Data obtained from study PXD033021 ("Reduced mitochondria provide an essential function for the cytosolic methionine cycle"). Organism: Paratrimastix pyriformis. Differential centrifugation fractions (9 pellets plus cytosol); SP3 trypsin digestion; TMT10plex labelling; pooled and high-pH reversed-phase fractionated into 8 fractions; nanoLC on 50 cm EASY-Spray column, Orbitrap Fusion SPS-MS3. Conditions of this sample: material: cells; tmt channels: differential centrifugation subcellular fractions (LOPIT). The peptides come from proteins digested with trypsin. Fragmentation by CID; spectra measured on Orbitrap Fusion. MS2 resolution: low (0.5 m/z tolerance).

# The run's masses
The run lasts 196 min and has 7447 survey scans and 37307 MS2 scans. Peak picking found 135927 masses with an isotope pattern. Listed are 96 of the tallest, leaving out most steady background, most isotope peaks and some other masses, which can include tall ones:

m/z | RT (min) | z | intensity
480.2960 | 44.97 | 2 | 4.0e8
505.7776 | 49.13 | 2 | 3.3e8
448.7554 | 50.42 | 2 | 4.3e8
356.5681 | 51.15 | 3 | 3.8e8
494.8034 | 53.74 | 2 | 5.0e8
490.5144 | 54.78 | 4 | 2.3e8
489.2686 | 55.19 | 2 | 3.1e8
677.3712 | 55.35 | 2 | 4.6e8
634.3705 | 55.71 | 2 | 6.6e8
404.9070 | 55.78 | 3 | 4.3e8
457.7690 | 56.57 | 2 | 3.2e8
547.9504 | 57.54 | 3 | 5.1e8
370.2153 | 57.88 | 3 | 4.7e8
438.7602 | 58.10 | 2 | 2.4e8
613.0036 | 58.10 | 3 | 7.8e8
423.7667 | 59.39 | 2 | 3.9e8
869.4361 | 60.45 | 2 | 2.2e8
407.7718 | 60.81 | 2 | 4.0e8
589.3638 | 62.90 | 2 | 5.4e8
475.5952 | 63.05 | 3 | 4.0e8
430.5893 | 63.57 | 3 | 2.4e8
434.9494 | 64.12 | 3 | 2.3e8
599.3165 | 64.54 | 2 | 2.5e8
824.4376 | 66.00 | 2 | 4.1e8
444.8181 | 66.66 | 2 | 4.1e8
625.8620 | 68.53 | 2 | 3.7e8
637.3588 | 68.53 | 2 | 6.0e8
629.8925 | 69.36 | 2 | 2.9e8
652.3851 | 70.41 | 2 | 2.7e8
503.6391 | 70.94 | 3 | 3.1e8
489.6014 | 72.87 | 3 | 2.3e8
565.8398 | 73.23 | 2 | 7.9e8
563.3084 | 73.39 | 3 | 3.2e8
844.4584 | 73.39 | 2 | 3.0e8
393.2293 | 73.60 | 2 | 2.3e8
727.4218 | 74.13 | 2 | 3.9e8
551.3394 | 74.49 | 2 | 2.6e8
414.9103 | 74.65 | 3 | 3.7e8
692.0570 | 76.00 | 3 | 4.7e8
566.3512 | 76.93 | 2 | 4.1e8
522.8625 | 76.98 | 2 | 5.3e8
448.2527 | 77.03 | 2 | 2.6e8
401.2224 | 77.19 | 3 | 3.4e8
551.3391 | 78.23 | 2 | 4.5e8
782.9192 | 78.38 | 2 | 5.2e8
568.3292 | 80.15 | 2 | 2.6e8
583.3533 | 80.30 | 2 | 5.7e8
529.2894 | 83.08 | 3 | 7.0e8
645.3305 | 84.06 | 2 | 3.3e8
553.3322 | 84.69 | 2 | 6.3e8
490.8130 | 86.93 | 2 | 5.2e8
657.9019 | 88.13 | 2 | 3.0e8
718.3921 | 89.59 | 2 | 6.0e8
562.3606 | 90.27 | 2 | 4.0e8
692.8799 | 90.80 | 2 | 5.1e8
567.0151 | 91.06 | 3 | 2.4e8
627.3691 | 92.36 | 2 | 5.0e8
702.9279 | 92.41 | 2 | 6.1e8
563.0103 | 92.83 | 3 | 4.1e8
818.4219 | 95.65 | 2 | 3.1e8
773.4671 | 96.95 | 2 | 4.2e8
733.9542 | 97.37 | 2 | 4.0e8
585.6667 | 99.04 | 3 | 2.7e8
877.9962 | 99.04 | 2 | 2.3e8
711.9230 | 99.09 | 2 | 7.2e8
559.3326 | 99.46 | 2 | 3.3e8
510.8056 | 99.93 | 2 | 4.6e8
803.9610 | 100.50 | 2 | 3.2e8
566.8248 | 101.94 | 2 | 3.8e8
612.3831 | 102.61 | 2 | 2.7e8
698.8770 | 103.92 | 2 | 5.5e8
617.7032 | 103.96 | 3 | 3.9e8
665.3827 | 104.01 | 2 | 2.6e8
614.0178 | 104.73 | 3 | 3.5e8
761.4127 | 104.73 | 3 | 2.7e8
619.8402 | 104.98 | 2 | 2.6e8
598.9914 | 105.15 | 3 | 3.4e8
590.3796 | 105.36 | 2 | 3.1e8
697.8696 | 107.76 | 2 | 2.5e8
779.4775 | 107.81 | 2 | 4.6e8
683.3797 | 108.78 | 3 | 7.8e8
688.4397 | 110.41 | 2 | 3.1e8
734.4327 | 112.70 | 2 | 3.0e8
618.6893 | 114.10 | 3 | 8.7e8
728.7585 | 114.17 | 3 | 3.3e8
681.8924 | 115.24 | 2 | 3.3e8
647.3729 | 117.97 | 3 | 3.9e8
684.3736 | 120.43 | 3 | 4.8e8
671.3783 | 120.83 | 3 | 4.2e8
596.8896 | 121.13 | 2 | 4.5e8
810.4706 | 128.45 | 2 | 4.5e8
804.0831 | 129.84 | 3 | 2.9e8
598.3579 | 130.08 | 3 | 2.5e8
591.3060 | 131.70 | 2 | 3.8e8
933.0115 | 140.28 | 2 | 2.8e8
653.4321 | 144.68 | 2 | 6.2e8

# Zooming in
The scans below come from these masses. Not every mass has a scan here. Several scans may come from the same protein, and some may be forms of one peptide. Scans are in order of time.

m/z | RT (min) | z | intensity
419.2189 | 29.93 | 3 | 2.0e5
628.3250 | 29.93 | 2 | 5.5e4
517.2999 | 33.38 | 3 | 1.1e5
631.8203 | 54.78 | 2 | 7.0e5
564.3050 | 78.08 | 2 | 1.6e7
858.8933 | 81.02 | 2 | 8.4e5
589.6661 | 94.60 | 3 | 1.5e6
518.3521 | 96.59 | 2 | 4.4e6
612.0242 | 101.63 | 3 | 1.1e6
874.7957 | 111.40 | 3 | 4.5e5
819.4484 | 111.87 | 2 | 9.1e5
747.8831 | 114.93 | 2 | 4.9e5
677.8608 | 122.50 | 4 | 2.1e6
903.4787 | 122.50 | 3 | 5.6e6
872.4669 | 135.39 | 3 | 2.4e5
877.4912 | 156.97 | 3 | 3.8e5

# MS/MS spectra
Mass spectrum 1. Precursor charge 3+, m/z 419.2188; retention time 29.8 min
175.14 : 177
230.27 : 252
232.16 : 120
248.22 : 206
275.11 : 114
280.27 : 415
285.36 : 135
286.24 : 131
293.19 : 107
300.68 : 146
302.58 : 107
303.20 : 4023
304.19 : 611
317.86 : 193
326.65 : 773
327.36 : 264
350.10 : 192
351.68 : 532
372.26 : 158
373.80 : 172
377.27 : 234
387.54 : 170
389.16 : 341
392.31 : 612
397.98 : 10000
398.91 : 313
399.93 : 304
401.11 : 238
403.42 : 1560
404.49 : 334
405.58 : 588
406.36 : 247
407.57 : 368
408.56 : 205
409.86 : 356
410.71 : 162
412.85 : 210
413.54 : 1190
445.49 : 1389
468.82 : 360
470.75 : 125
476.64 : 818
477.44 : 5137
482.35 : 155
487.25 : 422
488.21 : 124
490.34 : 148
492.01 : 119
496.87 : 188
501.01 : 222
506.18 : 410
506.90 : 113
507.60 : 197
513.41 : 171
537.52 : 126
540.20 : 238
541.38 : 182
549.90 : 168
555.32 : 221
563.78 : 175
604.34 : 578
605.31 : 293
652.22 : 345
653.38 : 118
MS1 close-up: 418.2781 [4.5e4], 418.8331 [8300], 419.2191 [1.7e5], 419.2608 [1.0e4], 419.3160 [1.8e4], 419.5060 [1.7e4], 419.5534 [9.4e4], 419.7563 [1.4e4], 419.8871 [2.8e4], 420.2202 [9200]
Sequence: (+229.16)-M(+15.99)INPHDQR, probability 98%
From: rRNA-processing protein FCF1 (PAPYR_3658, A0ABQ8UU60)
Annotated peaks:
303.20: y2
326.65: y5 2+
377.27: b1
413.54: precursor-H2O 3+
477.44: b6 2+
555.32: y4
604.34: b3
605.31: b3 M+1
652.22: y5
653.38: y5 M+1

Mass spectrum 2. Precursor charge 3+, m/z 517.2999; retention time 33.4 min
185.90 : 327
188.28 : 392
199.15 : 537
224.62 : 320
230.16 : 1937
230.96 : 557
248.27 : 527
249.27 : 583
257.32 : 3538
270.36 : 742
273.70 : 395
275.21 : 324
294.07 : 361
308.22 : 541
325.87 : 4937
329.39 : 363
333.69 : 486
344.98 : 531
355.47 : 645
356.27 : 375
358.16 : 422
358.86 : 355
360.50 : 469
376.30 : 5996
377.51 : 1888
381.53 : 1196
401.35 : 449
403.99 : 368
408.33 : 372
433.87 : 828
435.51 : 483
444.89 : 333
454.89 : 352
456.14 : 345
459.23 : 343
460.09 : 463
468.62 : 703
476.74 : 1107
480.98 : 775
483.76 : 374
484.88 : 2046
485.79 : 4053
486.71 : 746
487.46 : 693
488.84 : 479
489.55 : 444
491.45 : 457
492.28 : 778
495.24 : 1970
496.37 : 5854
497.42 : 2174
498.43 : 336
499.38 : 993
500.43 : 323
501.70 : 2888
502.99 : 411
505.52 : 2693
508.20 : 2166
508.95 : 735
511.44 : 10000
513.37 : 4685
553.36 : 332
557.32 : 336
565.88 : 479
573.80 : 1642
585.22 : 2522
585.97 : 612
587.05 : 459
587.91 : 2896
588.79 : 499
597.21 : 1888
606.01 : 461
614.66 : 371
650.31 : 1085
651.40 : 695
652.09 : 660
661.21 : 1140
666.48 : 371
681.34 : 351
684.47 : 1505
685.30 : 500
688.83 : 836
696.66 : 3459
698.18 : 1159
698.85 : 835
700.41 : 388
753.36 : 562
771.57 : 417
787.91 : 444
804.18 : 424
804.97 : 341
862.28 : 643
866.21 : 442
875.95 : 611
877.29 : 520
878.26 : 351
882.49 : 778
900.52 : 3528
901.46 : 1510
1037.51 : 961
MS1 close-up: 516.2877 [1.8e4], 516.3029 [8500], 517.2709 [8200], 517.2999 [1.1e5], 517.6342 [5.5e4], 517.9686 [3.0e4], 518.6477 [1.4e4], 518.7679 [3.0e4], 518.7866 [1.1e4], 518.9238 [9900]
Sequence: (+229.16)-QGAVVSEHHK(+229.16), probability 99%
From: Uncharacterized protein (PAPYR_7464, A0ABQ8UD36)
Annotated peaks:
257.32: y2 2+
325.87: y3 2+
358.16: b1
376.30: y1
433.87: y5 2+
496.37: y2-NH3
497.42: y2-NH3 M+1
511.44: precursor-H2O 3+
513.37: y2
587.91: b9 2+ or y9-H2O 2+
597.21: y9 2+
650.31: y3
666.48: b5-H2O
684.47: b5
685.30: b5 M+1
771.57: b6
900.52: b7
901.46: b7 M+1
1037.51: b8

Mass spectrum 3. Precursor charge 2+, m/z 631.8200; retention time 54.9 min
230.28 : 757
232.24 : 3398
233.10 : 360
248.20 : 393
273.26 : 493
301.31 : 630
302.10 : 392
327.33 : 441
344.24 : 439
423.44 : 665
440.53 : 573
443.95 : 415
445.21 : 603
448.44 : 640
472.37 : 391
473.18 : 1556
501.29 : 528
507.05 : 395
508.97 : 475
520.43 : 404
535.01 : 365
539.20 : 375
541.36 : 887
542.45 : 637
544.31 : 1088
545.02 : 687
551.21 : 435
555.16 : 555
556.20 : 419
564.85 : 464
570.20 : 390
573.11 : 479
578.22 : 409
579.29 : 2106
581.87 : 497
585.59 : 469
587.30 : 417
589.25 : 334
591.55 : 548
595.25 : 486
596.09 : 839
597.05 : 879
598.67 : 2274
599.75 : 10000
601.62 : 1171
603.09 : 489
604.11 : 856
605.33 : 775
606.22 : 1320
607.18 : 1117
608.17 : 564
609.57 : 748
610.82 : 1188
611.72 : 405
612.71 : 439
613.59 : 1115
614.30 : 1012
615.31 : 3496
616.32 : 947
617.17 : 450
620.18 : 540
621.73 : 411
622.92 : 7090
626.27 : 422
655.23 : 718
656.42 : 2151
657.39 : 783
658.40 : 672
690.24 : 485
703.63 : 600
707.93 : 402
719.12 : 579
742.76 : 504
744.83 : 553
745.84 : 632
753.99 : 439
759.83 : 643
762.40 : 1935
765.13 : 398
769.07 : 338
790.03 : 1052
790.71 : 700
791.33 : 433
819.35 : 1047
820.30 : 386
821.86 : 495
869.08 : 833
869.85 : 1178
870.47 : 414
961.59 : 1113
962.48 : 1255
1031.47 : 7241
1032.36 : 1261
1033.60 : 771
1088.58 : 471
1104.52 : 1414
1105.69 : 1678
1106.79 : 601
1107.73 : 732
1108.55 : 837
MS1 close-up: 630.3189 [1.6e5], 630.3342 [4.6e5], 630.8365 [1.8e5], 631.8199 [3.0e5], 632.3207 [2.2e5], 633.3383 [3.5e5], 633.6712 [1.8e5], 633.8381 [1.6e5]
Sequence: (+229.16)-NEAAFGPDGR, probability 99%
From: Uncharacterized protein (PAPYR_1760, A0ABQ8USZ1)
Annotated peaks:
232.24: y2
344.24: b1
445.21: a2
473.18: b2
501.29: y5
544.31: b3
587.30: a4
615.31: b4
616.32: b4 M+1
622.92: precursor-H2O 2+
762.40: b5
819.35: b6
820.30: b6 M+1
1031.47: b8
1032.36: b8 M+1
1088.58: b9

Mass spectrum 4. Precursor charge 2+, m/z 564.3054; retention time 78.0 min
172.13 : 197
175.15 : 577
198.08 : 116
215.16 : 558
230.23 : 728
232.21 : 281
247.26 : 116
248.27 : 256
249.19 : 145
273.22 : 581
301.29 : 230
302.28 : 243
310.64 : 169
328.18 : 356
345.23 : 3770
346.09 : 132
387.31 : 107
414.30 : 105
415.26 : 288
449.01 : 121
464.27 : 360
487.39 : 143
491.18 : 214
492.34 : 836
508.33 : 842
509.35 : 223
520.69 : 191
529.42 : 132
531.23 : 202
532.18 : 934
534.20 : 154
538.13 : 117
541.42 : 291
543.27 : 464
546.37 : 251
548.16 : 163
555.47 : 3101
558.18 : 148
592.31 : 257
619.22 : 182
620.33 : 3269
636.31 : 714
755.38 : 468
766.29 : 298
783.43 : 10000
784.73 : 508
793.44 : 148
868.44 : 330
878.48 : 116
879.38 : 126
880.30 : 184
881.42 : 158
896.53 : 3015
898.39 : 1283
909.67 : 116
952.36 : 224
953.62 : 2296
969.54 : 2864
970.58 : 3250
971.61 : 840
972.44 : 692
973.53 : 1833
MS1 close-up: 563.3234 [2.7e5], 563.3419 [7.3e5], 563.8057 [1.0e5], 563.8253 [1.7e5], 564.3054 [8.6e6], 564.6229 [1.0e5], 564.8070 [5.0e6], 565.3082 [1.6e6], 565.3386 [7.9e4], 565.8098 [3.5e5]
Sequence: (+229.16)-DFQYIGR, probability 99%
From: Transmembrane protein 43 (PAPYR_4636, A0ABQ8UJD6)
Annotated peaks:
175.15: y1
215.16: y2-NH3
232.21: y2
328.18: y3-NH3
345.23: y3 or b1
464.27: a2
492.34: b2
508.33: y4
509.35: y4 M+1
555.47: precursor-H2O 2+
592.31: a3
620.33: b3
636.31: y5
755.38: a4
783.43: y6
868.44: a5
896.53: b5
953.62: b6

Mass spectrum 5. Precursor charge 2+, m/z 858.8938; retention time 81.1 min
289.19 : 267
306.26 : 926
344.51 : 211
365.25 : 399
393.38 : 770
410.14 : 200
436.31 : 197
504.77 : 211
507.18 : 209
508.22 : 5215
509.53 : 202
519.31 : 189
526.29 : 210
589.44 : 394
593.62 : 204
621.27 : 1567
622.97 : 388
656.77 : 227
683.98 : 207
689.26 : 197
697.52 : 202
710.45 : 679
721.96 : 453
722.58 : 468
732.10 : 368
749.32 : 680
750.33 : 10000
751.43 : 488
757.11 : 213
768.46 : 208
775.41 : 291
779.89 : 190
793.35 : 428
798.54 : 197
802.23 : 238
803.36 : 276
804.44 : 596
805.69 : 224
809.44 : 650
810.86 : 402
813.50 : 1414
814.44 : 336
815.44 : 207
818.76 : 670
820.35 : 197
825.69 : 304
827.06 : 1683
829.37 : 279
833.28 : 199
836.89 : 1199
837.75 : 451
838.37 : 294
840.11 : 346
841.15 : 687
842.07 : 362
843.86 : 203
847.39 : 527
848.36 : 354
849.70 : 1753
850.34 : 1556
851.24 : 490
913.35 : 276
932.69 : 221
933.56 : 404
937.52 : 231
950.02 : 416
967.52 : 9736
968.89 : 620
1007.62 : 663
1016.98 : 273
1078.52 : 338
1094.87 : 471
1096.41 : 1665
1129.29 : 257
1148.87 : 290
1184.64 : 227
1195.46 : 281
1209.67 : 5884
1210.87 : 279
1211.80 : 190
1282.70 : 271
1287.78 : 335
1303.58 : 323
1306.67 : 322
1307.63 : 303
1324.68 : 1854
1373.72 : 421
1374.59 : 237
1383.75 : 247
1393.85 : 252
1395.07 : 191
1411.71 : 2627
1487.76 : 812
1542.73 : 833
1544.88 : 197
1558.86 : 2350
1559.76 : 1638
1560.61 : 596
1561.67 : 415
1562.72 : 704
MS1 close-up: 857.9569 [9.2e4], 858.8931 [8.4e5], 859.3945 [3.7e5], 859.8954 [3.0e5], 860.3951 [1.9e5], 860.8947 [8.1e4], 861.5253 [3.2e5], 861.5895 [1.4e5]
Sequence: (+229.16)-YDLEPC(+57.02)STSEMR, probability 99%
From: Uncharacterized protein (PAPYR_1760, A0ABQ8USZ1)
Annotated peaks:
289.19: y2-NH3
306.26: y2
365.25: a1
393.38: b1
508.22: b2
621.27: b3
710.45: y6
722.58: a4
750.33: b4
751.43: b4 M+1
829.37: b5-H2O
847.39: b5
848.36: b5 M+1
849.70: precursor-H2O 2+
967.52: y8
1007.62: b6
1078.52: y9-H2O
1096.41: y9
1209.67: y10
1210.87: y10 M+1
1282.70: b9
1306.67: y11-H2O
1324.68: y11
1393.85: b10-H2O
1411.71: b10
1542.73: b11

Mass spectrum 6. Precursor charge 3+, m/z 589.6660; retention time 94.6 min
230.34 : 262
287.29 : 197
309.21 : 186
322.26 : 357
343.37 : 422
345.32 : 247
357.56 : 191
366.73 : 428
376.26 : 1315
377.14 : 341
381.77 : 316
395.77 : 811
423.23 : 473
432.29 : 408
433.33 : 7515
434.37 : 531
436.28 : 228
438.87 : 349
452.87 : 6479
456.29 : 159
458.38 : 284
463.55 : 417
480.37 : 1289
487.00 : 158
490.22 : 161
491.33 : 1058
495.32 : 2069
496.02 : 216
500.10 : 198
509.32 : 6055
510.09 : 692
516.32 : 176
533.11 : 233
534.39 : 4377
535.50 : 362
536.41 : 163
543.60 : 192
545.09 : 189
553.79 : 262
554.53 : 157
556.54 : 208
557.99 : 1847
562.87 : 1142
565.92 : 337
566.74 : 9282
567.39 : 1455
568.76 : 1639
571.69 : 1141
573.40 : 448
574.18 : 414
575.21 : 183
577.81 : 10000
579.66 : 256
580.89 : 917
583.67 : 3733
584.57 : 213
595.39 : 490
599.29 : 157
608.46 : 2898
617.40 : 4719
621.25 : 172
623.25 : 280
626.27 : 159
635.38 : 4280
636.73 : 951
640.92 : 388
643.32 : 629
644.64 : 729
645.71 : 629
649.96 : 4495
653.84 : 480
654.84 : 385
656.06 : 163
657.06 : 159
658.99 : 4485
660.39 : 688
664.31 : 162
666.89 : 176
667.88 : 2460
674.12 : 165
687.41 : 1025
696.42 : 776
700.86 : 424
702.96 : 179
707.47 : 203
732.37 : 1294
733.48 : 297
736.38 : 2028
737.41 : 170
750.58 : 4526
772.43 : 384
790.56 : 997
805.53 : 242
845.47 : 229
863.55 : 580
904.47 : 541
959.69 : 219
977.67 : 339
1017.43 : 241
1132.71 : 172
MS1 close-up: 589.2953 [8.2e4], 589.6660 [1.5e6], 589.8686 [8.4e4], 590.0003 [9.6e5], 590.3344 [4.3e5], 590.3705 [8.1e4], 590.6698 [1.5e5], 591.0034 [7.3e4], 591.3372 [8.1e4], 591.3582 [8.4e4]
Sequence: (+229.16)-LHYFNLDTTGK(+229.16), probability 99%
From: Uncharacterized protein (PAPYR_1760, A0ABQ8USZ1)
Annotated peaks:
322.26: b3 2+
343.37: b1
376.26: y1
377.14: y1 M+1
395.77: b4 2+
432.29: y6 2+
433.33: y2
434.37: y2 M+1
452.87: b5 2+
480.37: b2
509.32: b6 2+
534.39: y3
535.50: y3 M+1
557.99: b7-H2O 2+
562.87: y8 2+
566.74: b7 2+
583.67: precursor-H2O 3+
608.46: b8-H2O 2+
617.40: b8 2+
635.38: y4
643.32: b3
658.99: b9-H2O 2+
667.88: b9 2+
687.41: b10-H2O 2+
696.42: b10 2+
750.58: y5
772.43: b4-H2O
790.56: b4
863.55: y6
904.47: b5
977.67: y7

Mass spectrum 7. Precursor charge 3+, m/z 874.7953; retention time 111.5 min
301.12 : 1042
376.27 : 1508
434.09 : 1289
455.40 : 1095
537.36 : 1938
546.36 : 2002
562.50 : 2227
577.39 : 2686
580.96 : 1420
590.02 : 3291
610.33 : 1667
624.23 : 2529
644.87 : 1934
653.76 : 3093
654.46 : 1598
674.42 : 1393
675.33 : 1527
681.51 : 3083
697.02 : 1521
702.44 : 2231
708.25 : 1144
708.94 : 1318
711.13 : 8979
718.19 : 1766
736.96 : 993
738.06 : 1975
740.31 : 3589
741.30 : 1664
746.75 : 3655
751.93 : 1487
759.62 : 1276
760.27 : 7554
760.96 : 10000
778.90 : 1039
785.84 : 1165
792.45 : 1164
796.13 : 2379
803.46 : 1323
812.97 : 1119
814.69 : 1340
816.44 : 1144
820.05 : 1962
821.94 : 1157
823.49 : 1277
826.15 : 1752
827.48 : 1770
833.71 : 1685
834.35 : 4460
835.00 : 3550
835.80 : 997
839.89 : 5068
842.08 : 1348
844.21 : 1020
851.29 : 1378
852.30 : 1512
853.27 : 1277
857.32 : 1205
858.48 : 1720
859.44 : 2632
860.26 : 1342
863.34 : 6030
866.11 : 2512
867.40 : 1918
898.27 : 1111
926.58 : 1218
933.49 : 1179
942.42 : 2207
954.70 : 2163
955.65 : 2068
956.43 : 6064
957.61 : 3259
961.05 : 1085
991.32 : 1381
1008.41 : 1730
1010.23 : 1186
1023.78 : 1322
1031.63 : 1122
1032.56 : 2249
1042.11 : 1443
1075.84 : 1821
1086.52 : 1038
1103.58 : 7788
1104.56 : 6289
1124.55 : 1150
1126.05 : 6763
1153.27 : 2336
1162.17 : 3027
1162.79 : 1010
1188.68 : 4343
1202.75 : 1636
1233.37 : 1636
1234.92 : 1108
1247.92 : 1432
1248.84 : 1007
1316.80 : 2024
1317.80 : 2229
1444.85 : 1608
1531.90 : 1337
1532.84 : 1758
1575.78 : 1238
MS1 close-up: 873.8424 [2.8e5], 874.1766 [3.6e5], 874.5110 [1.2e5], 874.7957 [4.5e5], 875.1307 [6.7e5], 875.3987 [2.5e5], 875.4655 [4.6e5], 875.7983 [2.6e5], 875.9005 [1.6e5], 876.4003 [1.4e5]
Sequence: unidentified

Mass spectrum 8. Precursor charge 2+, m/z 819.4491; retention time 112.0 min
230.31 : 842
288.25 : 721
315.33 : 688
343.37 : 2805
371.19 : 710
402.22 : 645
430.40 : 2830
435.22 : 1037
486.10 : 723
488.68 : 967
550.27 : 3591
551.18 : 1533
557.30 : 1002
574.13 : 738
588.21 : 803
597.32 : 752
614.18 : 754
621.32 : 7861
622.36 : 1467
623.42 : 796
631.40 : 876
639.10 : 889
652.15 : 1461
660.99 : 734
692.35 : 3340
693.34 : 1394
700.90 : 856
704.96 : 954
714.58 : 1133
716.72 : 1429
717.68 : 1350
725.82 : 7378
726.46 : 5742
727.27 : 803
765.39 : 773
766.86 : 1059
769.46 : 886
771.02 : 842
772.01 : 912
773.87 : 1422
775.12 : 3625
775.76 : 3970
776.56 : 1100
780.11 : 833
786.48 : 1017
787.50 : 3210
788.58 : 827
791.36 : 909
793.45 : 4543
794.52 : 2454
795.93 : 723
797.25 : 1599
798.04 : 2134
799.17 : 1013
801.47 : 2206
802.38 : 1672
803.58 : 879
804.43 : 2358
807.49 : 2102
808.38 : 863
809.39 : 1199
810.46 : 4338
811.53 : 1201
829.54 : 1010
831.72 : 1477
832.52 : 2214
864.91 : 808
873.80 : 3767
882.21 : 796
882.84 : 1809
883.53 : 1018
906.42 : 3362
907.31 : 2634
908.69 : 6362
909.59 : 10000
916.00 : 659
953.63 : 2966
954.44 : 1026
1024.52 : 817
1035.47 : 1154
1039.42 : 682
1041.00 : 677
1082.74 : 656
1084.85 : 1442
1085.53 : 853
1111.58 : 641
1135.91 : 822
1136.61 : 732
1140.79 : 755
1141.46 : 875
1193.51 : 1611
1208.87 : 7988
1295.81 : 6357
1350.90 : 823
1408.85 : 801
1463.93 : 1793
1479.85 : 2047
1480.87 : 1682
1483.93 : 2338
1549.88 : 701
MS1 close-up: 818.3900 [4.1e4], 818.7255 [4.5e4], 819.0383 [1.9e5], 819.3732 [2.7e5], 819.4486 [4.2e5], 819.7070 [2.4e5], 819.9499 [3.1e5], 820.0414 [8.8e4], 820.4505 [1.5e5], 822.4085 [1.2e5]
Sequence: (+229.16)-LSPSSQFC(+57.02)TLLR, probability 90%
From: Uncharacterized protein (PAPYR_1760, A0ABQ8USZ1)
Annotated peaks:
288.25: y2
315.33: a1
343.37: b1
402.22: a2
430.40: b2
809.39: y6
810.46: precursor-H2O 2+
829.54: b6
1024.52: y8
1111.58: y9
1136.61: b8
1208.87: y10
1295.81: y11
1350.90: b10
1463.93: b11

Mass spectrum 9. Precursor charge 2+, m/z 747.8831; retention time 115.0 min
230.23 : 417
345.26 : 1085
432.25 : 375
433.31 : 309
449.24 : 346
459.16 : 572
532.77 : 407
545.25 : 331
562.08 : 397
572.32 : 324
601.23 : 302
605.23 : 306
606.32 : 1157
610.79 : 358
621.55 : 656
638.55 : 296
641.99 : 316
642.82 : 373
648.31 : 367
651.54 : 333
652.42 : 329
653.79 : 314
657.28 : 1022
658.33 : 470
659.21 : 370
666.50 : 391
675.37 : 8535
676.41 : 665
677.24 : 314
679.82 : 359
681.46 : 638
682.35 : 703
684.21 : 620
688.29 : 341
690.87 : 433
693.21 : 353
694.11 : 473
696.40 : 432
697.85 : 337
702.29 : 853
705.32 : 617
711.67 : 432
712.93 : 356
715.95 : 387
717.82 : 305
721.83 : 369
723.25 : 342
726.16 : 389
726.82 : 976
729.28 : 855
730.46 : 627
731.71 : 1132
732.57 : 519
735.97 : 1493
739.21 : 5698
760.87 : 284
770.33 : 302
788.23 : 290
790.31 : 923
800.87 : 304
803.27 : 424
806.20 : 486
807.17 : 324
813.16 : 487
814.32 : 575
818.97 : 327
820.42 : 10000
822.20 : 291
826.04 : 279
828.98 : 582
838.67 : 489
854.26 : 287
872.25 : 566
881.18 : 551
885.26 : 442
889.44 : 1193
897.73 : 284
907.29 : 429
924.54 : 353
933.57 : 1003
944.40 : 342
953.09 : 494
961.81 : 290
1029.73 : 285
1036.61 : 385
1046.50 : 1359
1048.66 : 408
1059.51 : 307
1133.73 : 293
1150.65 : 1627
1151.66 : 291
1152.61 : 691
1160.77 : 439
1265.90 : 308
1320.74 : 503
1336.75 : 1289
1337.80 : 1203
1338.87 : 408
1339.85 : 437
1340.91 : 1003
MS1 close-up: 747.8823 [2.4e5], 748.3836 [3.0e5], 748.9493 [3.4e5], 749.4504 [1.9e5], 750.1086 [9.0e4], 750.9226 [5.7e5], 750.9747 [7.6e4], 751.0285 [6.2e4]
Sequence: (+229.16)-DNFVDILNC(+57.02)R, probability 99%
From: Uncharacterized protein (PAPYR_1760, A0ABQ8USZ1)
Annotated peaks:
345.26: b1
449.24: y3
459.16: b2
545.25: y4-NH3
606.32: b3
675.37: y5
676.41: y5 M+1
688.29: b4-NH3
705.32: b4
739.21: precursor-H2O 2+
790.31: y6
820.42: b5
889.44: y7
933.57: b6
1036.61: y8
1046.50: b7
1150.65: y9
1151.66: y9 M+1
1160.77: b8
1320.74: b9

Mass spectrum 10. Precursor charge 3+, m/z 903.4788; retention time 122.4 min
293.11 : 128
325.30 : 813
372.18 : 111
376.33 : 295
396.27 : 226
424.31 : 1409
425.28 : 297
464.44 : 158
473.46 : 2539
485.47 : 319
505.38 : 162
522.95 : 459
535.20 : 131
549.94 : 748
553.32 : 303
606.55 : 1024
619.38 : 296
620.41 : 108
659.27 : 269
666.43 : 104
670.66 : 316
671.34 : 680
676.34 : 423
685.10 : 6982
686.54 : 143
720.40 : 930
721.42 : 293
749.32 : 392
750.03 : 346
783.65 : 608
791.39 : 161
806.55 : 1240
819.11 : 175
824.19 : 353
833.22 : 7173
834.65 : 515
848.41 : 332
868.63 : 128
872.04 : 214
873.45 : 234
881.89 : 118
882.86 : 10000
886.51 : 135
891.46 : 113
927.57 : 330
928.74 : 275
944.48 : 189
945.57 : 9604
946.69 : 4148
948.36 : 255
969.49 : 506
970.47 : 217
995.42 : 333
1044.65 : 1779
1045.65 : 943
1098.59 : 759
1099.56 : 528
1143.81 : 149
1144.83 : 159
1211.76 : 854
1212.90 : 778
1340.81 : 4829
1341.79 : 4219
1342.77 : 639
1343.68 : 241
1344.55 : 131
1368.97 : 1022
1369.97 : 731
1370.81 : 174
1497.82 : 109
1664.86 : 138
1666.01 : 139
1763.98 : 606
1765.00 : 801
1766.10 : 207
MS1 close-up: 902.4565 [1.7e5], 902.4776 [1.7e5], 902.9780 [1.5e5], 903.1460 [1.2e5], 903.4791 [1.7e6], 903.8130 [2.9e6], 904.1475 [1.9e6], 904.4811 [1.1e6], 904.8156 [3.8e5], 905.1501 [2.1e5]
Sequence: (+229.16)-AASEAFYEIEPQVVPGATNEK(+229.16), probability 99%
From: Transmembrane protein 43 (PAPYR_4636, A0ABQ8UJD6)
Annotated peaks:
376.33: y1
396.27: y5 2+
473.46: y7 2+
522.95: y8 2+
606.55: b9 2+
619.38: y3
620.41: y3 M+1
659.27: b5
685.10: y11 2+
720.40: y4
721.42: y4 M+1
783.65: b12 2+
806.55: b6
824.19: b13-H2O 2+
833.22: b13 2+
848.41: y6
873.45: b14-H2O 2+
882.86: b14 2+
927.57: y7-H2O
945.57: y7
946.69: y7 M+1
969.49: b7
970.47: b7 M+1
995.42: b17 2+
1044.65: y8
1098.59: b8
1099.56: b8 M+1
1211.76: b9
1212.90: b9 M+1
1340.81: b10
1341.79: b10 M+1
1368.97: y11
1369.97: y11 M+1
1497.82: y12
1664.86: b13
1666.01: b13 M+1
1763.98: b14
1765.00: b14 M+1

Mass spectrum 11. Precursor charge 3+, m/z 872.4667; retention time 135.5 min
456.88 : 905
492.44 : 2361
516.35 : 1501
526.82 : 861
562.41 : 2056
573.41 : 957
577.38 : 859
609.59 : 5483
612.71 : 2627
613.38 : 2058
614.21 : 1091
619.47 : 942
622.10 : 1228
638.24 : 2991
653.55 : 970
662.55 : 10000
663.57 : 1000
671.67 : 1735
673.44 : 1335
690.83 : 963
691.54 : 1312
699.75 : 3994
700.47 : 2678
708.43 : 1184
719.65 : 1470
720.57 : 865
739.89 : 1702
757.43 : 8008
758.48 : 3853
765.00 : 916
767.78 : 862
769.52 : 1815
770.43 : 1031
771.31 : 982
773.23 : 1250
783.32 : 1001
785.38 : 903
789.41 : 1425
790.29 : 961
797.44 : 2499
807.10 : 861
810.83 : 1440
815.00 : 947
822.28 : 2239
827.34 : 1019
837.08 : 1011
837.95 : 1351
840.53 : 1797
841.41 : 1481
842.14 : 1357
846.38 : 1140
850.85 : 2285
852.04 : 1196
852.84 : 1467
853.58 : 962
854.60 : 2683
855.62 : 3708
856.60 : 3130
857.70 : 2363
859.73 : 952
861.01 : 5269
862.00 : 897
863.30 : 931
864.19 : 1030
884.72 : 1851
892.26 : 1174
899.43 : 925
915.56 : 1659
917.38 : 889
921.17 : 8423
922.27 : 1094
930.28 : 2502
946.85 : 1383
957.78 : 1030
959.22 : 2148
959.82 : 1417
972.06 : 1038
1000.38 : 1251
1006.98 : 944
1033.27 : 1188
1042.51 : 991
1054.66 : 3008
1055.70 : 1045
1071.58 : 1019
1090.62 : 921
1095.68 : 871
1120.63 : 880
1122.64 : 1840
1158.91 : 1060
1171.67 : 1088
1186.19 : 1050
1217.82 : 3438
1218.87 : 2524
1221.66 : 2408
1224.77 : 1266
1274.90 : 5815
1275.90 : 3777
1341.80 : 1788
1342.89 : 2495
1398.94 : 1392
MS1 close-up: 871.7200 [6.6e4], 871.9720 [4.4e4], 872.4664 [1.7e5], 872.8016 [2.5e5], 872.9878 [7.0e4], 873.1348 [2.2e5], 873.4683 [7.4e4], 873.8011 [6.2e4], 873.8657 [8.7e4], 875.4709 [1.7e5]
Sequence: NPFPSAGAVAASATVGPYTVPSTILAR, probability 90%
From: Transmembrane protein 43 (PAPYR_4636, A0ABQ8UJD6)
Annotated peaks:
573.41: y5
609.59: y11 2+
622.10: b14 2+
662.55: b15-H2O 2+
671.67: b15 2+
699.75: b16 2+
757.43: y7
758.48: y7 M+1
852.84: y17 2+
921.17: b20-H2O 2+
930.28: b20 2+
957.78: y9
1120.63: y10
1217.82: y11
1218.87: y11 M+1
1274.90: y12
1275.90: y12 M+1
1341.80: b15

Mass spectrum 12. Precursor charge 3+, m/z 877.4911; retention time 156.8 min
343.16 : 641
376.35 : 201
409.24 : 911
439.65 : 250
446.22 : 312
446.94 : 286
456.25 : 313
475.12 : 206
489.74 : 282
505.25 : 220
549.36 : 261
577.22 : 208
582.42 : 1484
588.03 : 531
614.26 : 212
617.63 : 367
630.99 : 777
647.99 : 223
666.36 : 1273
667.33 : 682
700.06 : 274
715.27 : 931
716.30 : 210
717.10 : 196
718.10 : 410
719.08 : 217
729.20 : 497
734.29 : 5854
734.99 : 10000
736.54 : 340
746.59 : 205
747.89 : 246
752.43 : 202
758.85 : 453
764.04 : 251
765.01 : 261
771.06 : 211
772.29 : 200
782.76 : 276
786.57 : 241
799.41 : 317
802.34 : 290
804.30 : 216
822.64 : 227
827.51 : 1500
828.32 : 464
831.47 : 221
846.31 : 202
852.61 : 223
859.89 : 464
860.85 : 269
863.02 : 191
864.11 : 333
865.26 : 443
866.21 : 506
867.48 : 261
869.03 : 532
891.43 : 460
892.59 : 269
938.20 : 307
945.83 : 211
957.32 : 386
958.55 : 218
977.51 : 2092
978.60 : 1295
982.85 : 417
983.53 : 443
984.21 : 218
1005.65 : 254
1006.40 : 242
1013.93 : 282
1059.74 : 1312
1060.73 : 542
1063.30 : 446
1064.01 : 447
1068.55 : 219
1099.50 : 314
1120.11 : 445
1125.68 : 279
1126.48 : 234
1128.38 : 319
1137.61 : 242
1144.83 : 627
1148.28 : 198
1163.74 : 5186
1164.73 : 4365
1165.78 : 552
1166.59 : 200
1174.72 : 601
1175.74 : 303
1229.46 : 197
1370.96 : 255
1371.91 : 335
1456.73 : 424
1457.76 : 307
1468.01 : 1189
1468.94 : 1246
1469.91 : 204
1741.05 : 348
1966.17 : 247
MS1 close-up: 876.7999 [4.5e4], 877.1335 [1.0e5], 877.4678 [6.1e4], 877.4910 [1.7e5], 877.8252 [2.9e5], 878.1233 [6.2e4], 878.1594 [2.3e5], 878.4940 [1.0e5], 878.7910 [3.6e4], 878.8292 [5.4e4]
Sequence: (+229.16)-GESLVYVWPPVDPAPGAPLLPAR, probability 90%
From: Uncharacterized protein (PAPYR_1760, A0ABQ8USZ1)
Annotated peaks:
343.16: y3
456.25: y4
582.42: b8 2+
588.03: y12 2+
666.36: y6
667.33: y6 M+1
715.27: b5
716.30: b5 M+1
734.29: y15 2+
786.57: b12 2+
827.51: y16 2+
891.43: y9
892.59: y9 M+1
977.51: b7
978.60: b7 M+1
1059.74: y11
1060.73: y11 M+1
1144.83: b20 2+
1163.74: b8
1164.73: b8 M+1
1174.72: y12
1175.74: y12 M+1
1370.96: y14
1456.73: b11
1457.76: b11 M+1
1468.01: y15
1468.94: y15 M+1

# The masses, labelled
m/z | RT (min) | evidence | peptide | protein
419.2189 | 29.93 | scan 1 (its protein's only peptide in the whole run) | (+229.16)-M(+15.99)INPHDQR | rRNA-processing protein FCF1 (A0ABQ8UU60) (rests on one peptide)
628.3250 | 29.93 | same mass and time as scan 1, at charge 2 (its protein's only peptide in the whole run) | (+229.16)-M(+15.99)INPHDQR | rRNA-processing protein FCF1 (A0ABQ8UU60) (rests on one peptide)
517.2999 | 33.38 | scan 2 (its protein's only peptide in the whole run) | (+229.16)-QGAVVSEHHK(+229.16) | Uncharacterized protein (A0ABQ8UD36) (rests on one peptide)
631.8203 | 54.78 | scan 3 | (+229.16)-NEAAFGPDGR | Uncharacterized protein (A0ABQ8USZ1)
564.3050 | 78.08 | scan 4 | (+229.16)-DFQYIGR | Transmembrane protein 43 (A0ABQ8UJD6)
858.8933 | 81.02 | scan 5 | (+229.16)-YDLEPC(+57.02)STSEMR | Uncharacterized protein (A0ABQ8USZ1)
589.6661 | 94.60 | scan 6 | (+229.16)-LHYFNLDTTGK(+229.16) | Uncharacterized protein (A0ABQ8USZ1)
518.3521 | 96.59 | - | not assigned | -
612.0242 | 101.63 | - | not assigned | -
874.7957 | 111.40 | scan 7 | not assigned | -
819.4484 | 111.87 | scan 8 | (+229.16)-LSPSSQFC(+57.02)TLLR | Uncharacterized protein (A0ABQ8USZ1)
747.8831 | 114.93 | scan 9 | (+229.16)-DNFVDILNC(+57.02)R | Uncharacterized protein (A0ABQ8USZ1)
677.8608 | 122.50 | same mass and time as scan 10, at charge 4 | (+229.16)-AASEAFYEIEPQVVPGATNEK(+229.16) | Transmembrane protein 43 (A0ABQ8UJD6)
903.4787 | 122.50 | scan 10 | (+229.16)-AASEAFYEIEPQVVPGATNEK(+229.16) | Transmembrane protein 43 (A0ABQ8UJD6)
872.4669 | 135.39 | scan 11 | NPFPSAGAVAASATVGPYTVPSTILAR | Transmembrane protein 43 (A0ABQ8UJD6)
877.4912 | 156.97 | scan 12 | (+229.16)-GESLVYVWPPVDPAPGAPLLPAR | Uncharacterized protein (A0ABQ8USZ1)

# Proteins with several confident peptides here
- Scans 3, 5, 6, 8, 9 and 12: 6 peptides of Uncharacterized protein (PAPYR_1760, A0ABQ8USZ1). These scans cover residues 689-700, 1139-1150, 1165-1174, 1284-1306, 1376-1385 and 1814-1824 of its 2083 residues.
- Scans 4, 10 and 11: 3 peptides of Transmembrane protein 43 (PAPYR_4636, A0ABQ8UJD6). These scans cover residues 51-71, 166-192 and 217-223 of its 417 residues.